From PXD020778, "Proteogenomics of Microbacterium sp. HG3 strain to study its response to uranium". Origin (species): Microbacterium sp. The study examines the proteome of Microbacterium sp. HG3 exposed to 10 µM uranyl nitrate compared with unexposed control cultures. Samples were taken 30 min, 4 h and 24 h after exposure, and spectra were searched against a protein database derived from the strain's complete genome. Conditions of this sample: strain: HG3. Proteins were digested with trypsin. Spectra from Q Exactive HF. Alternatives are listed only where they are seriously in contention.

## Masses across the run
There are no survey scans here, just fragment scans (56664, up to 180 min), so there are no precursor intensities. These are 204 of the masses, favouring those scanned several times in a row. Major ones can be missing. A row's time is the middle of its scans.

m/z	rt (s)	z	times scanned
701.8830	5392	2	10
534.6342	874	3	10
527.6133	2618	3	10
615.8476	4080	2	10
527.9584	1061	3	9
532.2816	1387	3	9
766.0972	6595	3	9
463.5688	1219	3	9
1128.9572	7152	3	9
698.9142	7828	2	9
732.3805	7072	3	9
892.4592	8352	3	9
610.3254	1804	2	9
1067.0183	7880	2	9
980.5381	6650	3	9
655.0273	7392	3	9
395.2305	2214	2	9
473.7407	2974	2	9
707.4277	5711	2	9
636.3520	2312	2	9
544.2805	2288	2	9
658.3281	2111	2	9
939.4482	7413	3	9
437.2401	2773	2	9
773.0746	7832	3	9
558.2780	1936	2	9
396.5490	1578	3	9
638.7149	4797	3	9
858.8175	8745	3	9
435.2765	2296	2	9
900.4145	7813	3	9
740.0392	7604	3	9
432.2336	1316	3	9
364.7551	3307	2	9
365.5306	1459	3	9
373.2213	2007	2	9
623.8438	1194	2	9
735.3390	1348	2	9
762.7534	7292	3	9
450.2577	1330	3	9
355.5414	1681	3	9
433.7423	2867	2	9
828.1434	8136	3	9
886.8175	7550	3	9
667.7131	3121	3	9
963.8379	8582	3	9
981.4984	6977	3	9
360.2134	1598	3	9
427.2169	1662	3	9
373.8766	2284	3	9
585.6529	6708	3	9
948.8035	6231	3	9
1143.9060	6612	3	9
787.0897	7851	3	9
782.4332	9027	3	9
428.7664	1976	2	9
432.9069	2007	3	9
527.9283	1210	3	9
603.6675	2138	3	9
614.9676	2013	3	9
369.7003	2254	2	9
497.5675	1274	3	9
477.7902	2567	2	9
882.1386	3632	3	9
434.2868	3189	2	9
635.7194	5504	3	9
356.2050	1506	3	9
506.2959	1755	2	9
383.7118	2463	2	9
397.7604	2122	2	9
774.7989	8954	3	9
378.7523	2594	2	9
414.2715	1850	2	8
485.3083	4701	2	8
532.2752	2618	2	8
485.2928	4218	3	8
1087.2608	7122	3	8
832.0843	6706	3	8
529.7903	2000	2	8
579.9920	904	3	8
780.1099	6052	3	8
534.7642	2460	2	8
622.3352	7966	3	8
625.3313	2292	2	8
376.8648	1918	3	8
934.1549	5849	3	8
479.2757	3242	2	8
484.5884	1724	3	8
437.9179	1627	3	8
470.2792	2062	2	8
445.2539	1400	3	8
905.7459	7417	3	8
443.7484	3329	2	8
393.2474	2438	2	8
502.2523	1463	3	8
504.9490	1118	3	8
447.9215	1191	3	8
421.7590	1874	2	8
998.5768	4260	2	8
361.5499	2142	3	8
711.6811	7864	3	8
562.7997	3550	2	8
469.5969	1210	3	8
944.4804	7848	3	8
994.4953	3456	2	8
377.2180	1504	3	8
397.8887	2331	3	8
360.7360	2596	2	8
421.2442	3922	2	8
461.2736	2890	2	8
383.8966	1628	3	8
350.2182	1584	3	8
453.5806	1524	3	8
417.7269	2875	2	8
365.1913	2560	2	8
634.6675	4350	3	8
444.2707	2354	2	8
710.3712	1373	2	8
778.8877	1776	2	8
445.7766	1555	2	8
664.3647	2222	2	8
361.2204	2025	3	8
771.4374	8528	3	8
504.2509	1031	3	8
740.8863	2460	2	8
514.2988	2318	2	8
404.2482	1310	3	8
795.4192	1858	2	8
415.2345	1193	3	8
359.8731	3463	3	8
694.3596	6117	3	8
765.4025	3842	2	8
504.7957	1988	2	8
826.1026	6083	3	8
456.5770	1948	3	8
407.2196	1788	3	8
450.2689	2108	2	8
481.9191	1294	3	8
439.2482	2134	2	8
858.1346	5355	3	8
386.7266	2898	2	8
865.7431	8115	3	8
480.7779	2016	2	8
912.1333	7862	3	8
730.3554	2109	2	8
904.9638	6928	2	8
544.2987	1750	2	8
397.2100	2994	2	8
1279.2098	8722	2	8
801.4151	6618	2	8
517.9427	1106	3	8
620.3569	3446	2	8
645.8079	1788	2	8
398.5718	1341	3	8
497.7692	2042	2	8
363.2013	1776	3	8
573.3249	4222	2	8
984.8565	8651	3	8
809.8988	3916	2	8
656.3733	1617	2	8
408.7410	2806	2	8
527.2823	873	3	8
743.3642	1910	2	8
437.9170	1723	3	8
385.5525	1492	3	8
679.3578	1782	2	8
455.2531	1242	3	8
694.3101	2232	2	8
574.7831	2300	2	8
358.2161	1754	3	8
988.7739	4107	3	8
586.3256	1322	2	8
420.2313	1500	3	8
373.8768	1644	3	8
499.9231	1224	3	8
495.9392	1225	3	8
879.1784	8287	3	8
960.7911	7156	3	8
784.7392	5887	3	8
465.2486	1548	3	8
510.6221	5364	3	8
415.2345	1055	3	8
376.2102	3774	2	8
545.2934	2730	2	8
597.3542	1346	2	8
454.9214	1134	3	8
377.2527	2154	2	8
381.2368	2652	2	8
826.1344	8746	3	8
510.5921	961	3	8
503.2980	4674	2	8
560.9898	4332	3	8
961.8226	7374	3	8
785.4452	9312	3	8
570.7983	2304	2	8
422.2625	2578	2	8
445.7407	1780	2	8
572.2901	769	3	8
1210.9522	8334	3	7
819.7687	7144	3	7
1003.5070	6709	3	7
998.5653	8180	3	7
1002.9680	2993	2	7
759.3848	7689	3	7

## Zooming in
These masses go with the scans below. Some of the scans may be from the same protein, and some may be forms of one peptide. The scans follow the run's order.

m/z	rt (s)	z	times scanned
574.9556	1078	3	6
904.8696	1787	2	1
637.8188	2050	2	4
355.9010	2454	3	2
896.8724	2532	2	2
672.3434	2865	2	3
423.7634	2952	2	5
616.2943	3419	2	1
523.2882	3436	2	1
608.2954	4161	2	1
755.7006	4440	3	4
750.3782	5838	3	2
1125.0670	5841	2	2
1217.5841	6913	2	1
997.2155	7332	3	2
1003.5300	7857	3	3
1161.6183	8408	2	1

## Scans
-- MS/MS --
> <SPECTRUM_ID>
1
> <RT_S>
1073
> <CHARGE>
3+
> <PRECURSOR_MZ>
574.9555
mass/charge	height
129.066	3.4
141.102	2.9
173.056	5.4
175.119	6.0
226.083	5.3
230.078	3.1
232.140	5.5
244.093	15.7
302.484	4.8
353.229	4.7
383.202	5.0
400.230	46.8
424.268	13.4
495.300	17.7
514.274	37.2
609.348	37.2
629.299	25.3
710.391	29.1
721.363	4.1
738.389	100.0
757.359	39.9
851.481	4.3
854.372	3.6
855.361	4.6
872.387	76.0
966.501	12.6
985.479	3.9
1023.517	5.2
Assigned peaks:
| m/z | ion |
|---|---|
| 175.119 | y1 +R |
| 232.140 | y2 +G |
| 400.230 | y4 +PA |
| 514.274 | y5 +N |
| 629.299 | y6 +D |
| 757.359 | y8 +GA |
| 872.387 | y9 +D |
| 985.479 | y10 +I |
| 353.229 | b3 +RPV |
| 424.268 | b4 +A |
| 495.300 | b5 +A |
| 609.348 | b6 +N |
| 738.389 | b7 +E |
| 851.481 | b8 +I |
| 966.501 | b9 +D |
| 1023.517 | b10 +G |
| 383.202 | y4-NH3 |
| 854.372 | y9-H2O |
| 855.361 | y9-NH3 |
| 721.363 | b7-NH3 |
| 710.391 | a7 |
| 129.066 | int. GA |
| 173.056 | int. DG |
| 226.083 | int. NE-H2O |
| 230.078 | int. DN |
| 244.093 | int. NE |
Sequence: RPVAANEIDGADNPAGR (confidence 0.99)

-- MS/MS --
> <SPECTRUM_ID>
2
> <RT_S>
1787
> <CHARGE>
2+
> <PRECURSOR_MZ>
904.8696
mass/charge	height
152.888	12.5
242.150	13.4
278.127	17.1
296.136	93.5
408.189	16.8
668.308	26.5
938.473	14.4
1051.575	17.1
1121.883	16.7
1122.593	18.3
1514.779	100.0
Assigned peaks:
| m/z | ion |
|---|---|
| 408.189 | y3 +C(+57.02)TK |
| 668.308 | y5 +PY |
| 242.150 | b2 +IQ |
Sequence: IQDM(+15.99)GC(+57.02)YEGAPYC(+57.02)TK (confidence 0.60)

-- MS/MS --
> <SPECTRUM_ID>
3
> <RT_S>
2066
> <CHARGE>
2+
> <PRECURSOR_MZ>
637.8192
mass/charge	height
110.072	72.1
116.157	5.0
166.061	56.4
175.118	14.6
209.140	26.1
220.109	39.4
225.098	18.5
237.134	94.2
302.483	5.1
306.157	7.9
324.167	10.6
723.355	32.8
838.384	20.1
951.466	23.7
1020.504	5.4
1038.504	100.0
Assigned peaks:
| m/z | ion |
|---|---|
| 175.118 | y1 +R |
| 723.355 | y5 |
| 838.384 | y6 +D |
| 951.466 | y7 +I |
| 1038.504 | y8 +S |
| 237.134 | b2 +VH |
| 324.167 | b3 +S |
| 306.157 | b3-H2O |
| 209.140 | a2 |
| 225.098 | int. HS |
| 110.072 | Imm-H |
Sequence: VHSIDYWAQR (confidence 0.99)

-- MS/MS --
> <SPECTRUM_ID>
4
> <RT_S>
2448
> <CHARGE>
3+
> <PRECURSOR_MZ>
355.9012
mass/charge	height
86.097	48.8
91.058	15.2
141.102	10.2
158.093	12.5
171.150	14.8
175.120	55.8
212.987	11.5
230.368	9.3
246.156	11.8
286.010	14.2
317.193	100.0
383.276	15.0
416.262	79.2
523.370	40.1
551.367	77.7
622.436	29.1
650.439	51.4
Assigned peaks:
| m/z | ion |
|---|---|
| 175.120 | y1 +R |
| 246.156 | y2 +A |
| 317.193 | y3 +A |
| 416.262 | y4 +V |
| 383.276 | b3 +LRL |
| 551.367 | b5 +PA |
| 650.439 | b6 +V |
| 158.093 | y1-NH3 |
| 523.370 | a5 |
| 622.436 | a6 |
| 86.097 | Imm-L/I |
Sequence: LRLPAVVAAR (confidence 0.99)

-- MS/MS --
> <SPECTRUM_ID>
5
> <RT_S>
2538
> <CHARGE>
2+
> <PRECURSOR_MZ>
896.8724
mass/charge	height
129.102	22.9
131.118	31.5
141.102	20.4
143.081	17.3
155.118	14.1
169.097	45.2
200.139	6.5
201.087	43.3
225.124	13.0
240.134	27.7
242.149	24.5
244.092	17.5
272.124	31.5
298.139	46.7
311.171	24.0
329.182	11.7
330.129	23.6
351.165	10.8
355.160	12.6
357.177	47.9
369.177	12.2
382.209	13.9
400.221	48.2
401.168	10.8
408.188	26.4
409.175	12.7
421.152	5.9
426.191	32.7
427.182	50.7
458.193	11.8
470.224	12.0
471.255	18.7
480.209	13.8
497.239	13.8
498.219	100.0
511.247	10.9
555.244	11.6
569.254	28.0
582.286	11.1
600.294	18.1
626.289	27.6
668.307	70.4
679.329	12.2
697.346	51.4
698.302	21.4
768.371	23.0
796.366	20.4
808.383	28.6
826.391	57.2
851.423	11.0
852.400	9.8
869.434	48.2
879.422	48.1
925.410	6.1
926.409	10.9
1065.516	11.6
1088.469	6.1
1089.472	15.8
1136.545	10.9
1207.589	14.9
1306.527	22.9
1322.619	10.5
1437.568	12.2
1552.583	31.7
Assigned peaks:
| m/z | ion |
|---|---|
| 408.188 | y3 +C(+57.02)TK |
| 668.307 | y5 +PY |
| 796.366 | y7 +GA |
| 925.410 | y8 +E |
| 1088.469 | y9 +Y |
| 242.149 | b2 +IQ |
| 357.177 | b3 +D |
| 129.102 | y1-H2O |
| 225.124 | b2-NH3 |
| 329.182 | a3 |
Sequence: IQDMGC(+57.02)YEGAPYC(+57.02)TK (confidence 0.90)

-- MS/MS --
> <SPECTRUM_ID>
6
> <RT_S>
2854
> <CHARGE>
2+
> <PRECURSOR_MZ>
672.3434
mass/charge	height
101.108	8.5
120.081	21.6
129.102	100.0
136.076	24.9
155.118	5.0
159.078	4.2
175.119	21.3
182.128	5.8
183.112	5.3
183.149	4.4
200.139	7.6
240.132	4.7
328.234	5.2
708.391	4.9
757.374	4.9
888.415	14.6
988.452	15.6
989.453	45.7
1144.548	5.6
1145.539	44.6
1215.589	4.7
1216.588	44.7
Assigned peaks:
| m/z | ion |
|---|---|
| 175.119 | y1 +R |
| 988.452 | y8 |
| 1144.548 | y10 +GV |
| 1215.589 | y11 +A |
| 200.139 | b2 +KA |
| 182.128 | b2-H2O |
| 183.112 | b2-NH3 |
| 240.132 | b3-NH3 |
| 101.108 | a1 |
| 120.081 | Imm-F |
Sequence: KAGVTMFFTGER (confidence 0.90)

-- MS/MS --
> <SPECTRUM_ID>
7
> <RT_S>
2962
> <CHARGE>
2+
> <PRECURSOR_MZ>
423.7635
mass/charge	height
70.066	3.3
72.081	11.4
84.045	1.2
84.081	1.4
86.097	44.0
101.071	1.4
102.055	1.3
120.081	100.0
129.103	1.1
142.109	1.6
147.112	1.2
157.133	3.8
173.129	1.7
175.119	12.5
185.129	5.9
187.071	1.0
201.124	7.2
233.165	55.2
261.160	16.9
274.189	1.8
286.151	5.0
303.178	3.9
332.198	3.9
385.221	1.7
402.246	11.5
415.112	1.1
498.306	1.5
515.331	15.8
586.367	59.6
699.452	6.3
Assigned peaks:
| m/z | ion |
|---|---|
| 175.119 | y1 +R |
| 303.178 | y2 +Q |
| 402.246 | y3 +V |
| 515.331 | y4 +L |
| 586.367 | y5 +A |
| 699.452 | y6 +L |
| 261.160 | b2 +FL |
| 332.198 | b3 +A |
| 286.151 | y2-NH3 |
| 385.221 | y3-NH3 |
| 498.306 | y4-NH3 |
| 233.165 | a2 |
| 157.133 | int. LA-CO |
| 185.129 | int. LA |
| 72.081 | Imm-V |
| 84.045 | Imm-Q-NH3 |
| 86.097 | Imm-L/I |
| 101.071 | Imm-Q |
| 120.081 | Imm-F |
Sequence: FLALVQR (confidence 0.99)

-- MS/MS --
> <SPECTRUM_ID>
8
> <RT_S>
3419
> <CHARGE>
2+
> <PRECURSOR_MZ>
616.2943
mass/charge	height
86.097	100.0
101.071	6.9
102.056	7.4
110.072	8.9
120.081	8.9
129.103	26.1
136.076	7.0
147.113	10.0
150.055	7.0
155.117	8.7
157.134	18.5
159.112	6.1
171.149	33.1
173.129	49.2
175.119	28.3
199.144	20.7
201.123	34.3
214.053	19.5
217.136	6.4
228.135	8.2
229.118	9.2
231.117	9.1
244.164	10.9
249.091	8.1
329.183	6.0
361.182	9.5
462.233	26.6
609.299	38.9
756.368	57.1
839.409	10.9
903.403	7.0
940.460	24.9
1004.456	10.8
Assigned peaks:
| m/z | ion |
|---|---|
| 175.119 | y1 +R |
| 361.182 | y3 +GE |
| 462.233 | y4 +T |
| 609.299 | y5 +F |
| 756.368 | y6 +F |
| 903.403 | y7 +M(+15.99) |
| 1004.456 | y8 +T |
| 228.135 | b3 +AGV |
| 329.183 | b4 +T |
| 839.409 | y7-CH4SO |
| 940.460 | y8-CH4SO |
| 101.071 | a2 |
| 102.056 | Imm-E |
| 120.081 | Imm-F |
Sequence: AGVTM(+15.99)FFTGER (confidence 0.99)

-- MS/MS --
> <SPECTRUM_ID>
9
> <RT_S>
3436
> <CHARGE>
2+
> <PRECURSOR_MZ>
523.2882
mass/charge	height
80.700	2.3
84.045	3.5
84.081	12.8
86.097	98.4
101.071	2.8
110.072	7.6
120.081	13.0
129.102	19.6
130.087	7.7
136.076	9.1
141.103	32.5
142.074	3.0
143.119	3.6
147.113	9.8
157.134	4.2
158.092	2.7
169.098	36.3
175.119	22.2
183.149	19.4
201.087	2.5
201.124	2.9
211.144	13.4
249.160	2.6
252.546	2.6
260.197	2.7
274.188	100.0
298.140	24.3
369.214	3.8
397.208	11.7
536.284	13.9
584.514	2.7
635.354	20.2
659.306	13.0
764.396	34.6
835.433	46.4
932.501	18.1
Assigned peaks:
| m/z | ion |
|---|---|
| 175.119 | y1 +R |
| 274.188 | y2 +V |
| 536.284 | y4 +FD |
| 635.354 | y5 +V |
| 764.396 | y6 +E |
| 835.433 | y7 +A |
| 211.144 | b2 +IP |
| 158.092 | y1-NH3 |
| 183.149 | a2 |
| 141.103 | int. PA-CO |
| 169.098 | int. PA |
| 201.087 | int. AE |
| 298.140 | int. PAE |
| 397.208 | int. PAEV |
| 659.306 | int. PAEVFD |
| 84.045 | Imm-E-H2O |
| 86.097 | Imm-L/I |
| 120.081 | Imm-F |
Sequence: IPAEVFDVR (confidence 0.99)

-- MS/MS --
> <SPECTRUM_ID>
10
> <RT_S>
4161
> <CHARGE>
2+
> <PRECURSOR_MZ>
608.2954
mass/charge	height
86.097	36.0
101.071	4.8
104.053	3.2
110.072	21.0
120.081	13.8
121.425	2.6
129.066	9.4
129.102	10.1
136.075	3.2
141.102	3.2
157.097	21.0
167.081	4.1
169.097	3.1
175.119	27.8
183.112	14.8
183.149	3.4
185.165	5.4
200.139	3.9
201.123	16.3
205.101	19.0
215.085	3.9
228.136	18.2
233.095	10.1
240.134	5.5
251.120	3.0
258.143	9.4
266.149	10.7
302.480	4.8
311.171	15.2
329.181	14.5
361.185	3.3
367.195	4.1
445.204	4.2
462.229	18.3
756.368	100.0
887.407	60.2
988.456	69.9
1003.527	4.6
Relative to scan 8, this peptide measures about 16.00 Da lighter. Shared peaks include scan 8's b3, b4, y1, y3, y4 and y6. Moved by the same mass: scan 8's y7 to 887.407, y8 to 988.456.
Assigned peaks:
| m/z | ion |
|---|---|
| 175.119 | y1 +R |
| 361.185 | y3 +GE |
| 462.229 | y4 +T |
| 756.368 | y6 +FF |
| 887.407 | y7 +M |
| 988.456 | y8 +T |
| 129.066 | b2 +AG |
| 228.136 | b3 +V |
| 329.181 | b4 +T |
| 445.204 | y4-NH3 |
| 311.171 | b4-H2O |
| 101.071 | a2 |
| 200.139 | a3 |
| 129.102 | int. GV-CO |
| 157.097 | int. GV |
| 183.112 | int. VT-H2O |
| 201.123 | int. VT |
| 205.101 | int. TM-CO |
| 215.085 | int. TM-H2O |
| 233.095 | int. TM |
| 240.134 | int. GVT-H2O |
| 258.143 | int. GVT |
| 104.053 | Imm-M |
| 120.081 | Imm-F |
Sequence: AGVTMFFTGER (confidence 0.99)

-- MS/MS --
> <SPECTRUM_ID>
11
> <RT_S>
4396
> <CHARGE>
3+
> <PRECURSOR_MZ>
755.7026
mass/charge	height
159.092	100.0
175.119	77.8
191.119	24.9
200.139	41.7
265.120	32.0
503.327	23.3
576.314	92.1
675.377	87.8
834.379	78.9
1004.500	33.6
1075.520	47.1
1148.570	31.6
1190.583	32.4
Assigned peaks:
| m/z | ion |
|---|---|
| 175.119 | y1 +R |
| 576.314 | y5 |
| 675.377 | y6 +V |
| 1004.500 | y9 +DDV |
| 1190.583 | y10 +W |
| 834.379 | b7 |
| 1075.520 | b9 +LQ |
| 200.139 | a2 |
| 159.092 | Imm-W |
Sequence: NIGRDYDLQWDDVVAQTTR (confidence 0.90)

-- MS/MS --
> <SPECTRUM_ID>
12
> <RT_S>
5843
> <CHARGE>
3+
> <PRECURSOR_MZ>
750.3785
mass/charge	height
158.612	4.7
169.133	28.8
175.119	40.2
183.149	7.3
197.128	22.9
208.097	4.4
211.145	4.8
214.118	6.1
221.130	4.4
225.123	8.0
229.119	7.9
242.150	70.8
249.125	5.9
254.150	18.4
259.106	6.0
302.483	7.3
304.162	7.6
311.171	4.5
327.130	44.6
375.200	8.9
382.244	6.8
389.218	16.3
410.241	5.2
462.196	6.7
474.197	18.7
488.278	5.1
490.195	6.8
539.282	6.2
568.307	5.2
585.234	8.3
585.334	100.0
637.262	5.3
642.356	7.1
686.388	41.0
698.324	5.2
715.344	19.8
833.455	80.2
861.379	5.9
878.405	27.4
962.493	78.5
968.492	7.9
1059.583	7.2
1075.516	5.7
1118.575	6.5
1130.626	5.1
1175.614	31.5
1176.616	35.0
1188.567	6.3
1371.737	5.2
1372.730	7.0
Assigned peaks:
| m/z | ion |
|---|---|
| 175.119 | y1 +R |
| 304.162 | y2 +E |
| 375.200 | y3 +A |
| 488.278 | y4 +L |
| 585.334 | y5 +P |
| 686.388 | y6 +T |
| 833.455 | y7 +F |
| 962.493 | y8 +E |
| 1118.575 | y10 +GV |
| 1175.614 | y11 +G |
| 1371.737 | y13 +PV |
| 242.150 | b2 +LQ |
| 389.218 | b3 +F |
| 715.344 | b6 +PND |
| 878.405 | b7 +Y |
| 1188.567 | b11 |
| 568.307 | y5-NH3 |
| 225.123 | b2-NH3 |
| 698.324 | b6-NH3 |
| 861.379 | b7-NH3 |
| 169.133 | int. PV-CO |
| 183.149 | int. PL-CO |
| 197.128 | int. PV |
| 211.145 | int. PL |
| 214.118 | int. VGG |
| 221.130 | int. FT-CO |
| 229.119 | int. VE |
| 249.125 | int. FT |
| 254.150 | int. PVG |
| 311.171 | int. PVGG |
| 327.130 | int. PND |
| 410.241 | int. PVGGV |
| 474.197 | int. FPND |
| 490.195 | int. PNDY |
| 539.282 | int. PVGGVE |
| 1176.616 | y11 isotope |
| 1372.730 | y13 isotope |
Sequence: LQFPNDYPVGGVEFTPLAER (confidence 0.99)

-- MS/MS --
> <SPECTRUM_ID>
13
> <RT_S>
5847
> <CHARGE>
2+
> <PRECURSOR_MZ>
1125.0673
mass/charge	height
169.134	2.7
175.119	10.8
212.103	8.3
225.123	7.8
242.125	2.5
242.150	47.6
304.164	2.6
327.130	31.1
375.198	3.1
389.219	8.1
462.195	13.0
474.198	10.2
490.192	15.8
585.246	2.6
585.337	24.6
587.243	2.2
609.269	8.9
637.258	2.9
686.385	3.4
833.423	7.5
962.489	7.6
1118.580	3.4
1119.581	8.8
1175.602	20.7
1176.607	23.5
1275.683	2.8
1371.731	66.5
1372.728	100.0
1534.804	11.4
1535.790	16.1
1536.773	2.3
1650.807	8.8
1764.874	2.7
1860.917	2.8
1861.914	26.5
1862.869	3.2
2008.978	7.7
The same neutral mass as scan 12, at another charge and at about the same time. Recurring here: scan 12's y2, y3, y5, y6, y8, y10, y11 and y13.
Assigned peaks:
| m/z | ion |
|---|---|
| 175.119 | y1 +R |
| 304.164 | y2 +E |
| 375.198 | y3 +A |
| 585.337 | y5 +PL |
| 686.385 | y6 +T |
| 962.489 | y8 +EF |
| 1118.580 | y10 +GV |
| 1175.602 | y11 +G |
| 1371.731 | y13 +PV |
| 1534.804 | y14 +Y |
| 1860.917 | y17 +PND |
| 242.150 | b2 +LQ |
| 389.219 | b3 +F |
| 225.123 | b2-NH3 |
| 212.103 | int. PN |
| 327.130 | int. PND |
| 474.198 | int. FPND |
| 490.192 | int. PNDY |
| 587.243 | int. PNDYP |
| 1176.607 | y11 isotope |
| 1372.728 | y13 isotope |
Sequence: LQFPNDYPVGGVEFTPLAER (confidence 0.99)

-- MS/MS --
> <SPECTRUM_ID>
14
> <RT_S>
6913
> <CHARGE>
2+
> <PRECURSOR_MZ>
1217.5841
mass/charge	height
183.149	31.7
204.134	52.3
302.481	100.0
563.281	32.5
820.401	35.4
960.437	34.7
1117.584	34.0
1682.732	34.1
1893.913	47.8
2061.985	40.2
Assigned peaks:
| m/z | ion |
|---|---|
| 204.134 | y2 +GK |
| 563.281 | y5 +MLD |
| 820.401 | y7 +AW |
Sequence: GQTSPAPIYEGEDGVIAWMLDGK (confidence 0.60)

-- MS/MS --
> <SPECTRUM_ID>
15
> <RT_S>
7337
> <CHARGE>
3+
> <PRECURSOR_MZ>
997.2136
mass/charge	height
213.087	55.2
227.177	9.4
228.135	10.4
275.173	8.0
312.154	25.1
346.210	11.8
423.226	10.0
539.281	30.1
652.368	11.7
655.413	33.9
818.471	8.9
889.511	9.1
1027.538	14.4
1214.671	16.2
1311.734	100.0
Assigned peaks:
| m/z | ion |
|---|---|
| 275.173 | y3 +AGK |
| 346.210 | y4 +A |
| 655.413 | y7 +PLV |
| 818.471 | y8 +Y |
| 889.511 | y9 +A |
| 1214.671 | y12 +PDI |
| 1311.734 | y13 +P |
| 227.177 | b2 +IL |
| 1027.538 | b10 |
| 213.087 | int. PD |
| 228.135 | int. LN |
| 312.154 | int. PDV |
| 423.226 | int. LPPD |
| 539.281 | int. PDVLN |
| 652.368 | int. PDVLNL |
Sequence: ILSQANADTLPDVLNLPPDIAYPLVAAGK (confidence 0.90)

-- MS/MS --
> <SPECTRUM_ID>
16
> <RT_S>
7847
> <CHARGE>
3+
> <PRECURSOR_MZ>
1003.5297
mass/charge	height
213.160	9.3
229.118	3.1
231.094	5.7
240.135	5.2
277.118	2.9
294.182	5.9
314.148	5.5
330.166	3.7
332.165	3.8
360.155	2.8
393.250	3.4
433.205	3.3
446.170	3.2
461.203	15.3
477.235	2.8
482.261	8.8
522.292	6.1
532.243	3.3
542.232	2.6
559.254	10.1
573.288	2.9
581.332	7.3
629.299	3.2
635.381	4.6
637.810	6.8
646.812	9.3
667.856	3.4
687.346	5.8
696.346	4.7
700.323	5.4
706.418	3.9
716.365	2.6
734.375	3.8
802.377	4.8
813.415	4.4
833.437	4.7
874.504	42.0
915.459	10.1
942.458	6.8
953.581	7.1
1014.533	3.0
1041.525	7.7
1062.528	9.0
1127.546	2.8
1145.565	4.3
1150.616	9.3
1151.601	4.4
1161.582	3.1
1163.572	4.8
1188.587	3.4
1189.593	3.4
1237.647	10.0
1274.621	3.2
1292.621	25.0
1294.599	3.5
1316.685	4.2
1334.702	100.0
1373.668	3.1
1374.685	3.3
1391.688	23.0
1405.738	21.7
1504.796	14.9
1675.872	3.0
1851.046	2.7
Assigned peaks:
| m/z | ion |
|---|---|
| 294.182 | y2 +FK |
| 393.250 | y3 +V |
| 522.292 | y4 +E |
| 635.381 | y5 +L |
| 706.418 | y6 +A |
| 874.504 | y8 +PA |
| 1150.616 | y10 +FE |
| 1237.647 | y11 +S |
| 1334.702 | y12 +P |
| 667.856 | y12++ |
| 1405.738 | y13 +A |
| 446.170 | b4 |
| 559.254 | b5 +L |
| 687.346 | b6 +K |
| 802.377 | b7 +D |
| 915.459 | b8 +I |
| 1062.528 | b9 +F |
| 1163.572 | b10 +T |
| 1292.621 | b11 +E |
| 646.812 | b11++ |
| 1391.688 | b12 +V |
| 696.346 | b12++ |
| 1316.685 | y12-H2O |
| 542.232 | b5-NH3 |
| 1145.565 | b10-H2O |
| 573.288 | b10-H2O++ |
| 1274.621 | b11-H2O |
| 637.810 | b11-H2O++ |
| 1373.668 | b12-H2O |
| 1504.796 | precursor++ |
| 213.160 | int. VI |
| 229.118 | int. DI |
| 240.135 | int. PAA |
| 277.118 | int. FE |
| 330.166 | int. TEV |
| 461.203 | int. PSFE |
| 477.235 | int. DIFT |
| 482.261 | int. PAALE |
| 581.332 | int. PAALEV |
Sequence: MAENLKDIFTEVIVAPSFEPAALEVFK (confidence 0.99)

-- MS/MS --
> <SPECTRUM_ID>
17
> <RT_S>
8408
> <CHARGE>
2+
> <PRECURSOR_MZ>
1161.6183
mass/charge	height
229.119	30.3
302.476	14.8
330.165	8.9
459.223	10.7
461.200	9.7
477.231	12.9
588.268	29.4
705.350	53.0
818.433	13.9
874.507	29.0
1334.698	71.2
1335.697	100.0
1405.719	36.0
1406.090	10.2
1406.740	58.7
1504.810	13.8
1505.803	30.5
Relative to scan 16, this peptide measures about 686.35 Da lighter. Shared peaks include scan 16's y8, y12 and y13. Shifted by that mass: scan 16's b8 to 229.119 (b2 here), b10 to 477.231 (b4 here), b12 to 705.350 (b6 here).
Assigned peaks:
| m/z | ion |
|---|---|
| 874.507 | y8 |
| 1334.698 | y12 |
| 1405.719 | y13 +A |
| 1504.810 | y14 +V |
| 229.119 | b2 +DI |
| 477.231 | b4 +FT |
| 705.350 | b6 +EV |
| 818.433 | b7 +I |
| 459.223 | b4-H2O |
| 588.268 | b5-H2O |
| 330.165 | int. TEV |
| 1335.697 | y12 isotope |
Sequence: DIFTEVIVAPSFEPAALEVFK (confidence 0.90)

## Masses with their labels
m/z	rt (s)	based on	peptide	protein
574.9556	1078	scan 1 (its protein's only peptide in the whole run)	RPVAANEIDGADNPAGR	Membrane protein (A0A147FBW6) (rests on one peptide)
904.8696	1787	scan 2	IQDM(+15.99)GC(+57.02)YEGAPYC(+57.02)TK (uncertain)	L,D-transpeptidase (A0AAJ5VD39), if the peptide is right
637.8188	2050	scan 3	VHSIDYWAQR	Uncharacterized protein (A0ACD4BBW7)
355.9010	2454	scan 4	LRLPAVVAAR	-
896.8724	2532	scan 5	IQDMGC(+57.02)YEGAPYC(+57.02)TK	L,D-transpeptidase (A0AAJ5VD39)
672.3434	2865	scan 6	KAGVTMFFTGER	purH
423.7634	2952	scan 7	FLALVQR	2-methylcitrate dehydratase (A0AAJ5VAD7)
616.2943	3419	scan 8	AGVTM(+15.99)FFTGER	purH
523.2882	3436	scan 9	IPAEVFDVR	-
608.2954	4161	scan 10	AGVTMFFTGER	purH
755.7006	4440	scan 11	NIGRDYDLQWDDVVAQTTR	-
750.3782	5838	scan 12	LQFPNDYPVGGVEFTPLAER	ABC transporter substrate-binding protein (A0AAJ5VB64)
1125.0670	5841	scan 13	LQFPNDYPVGGVEFTPLAER	ABC transporter substrate-binding protein (A0AAJ5VB64)
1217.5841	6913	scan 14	GQTSPAPIYEGEDGVIAWMLDGK (uncertain)	2-methylcitrate dehydratase (A0AAJ5VAD7), if the peptide is right
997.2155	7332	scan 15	ILSQANADTLPDVLNLPPDIAYPLVAAGK	-
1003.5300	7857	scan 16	MAENLKDIFTEVIVAPSFEPAALEVFK	purH
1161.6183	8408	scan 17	DIFTEVIVAPSFEPAALEVFK	purH

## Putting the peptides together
- Scans 6, 8, 10, 16 and 17: 4 peptides of Bifunctional phosphoribosylaminoimidazolecarboxamide formyltransferase/IMP cyclohydrolase (purH, A0ACD4B8Z2, Microbacterium maritypicum). These scans cover residues 337-363 and 520-531 of its 535 residues.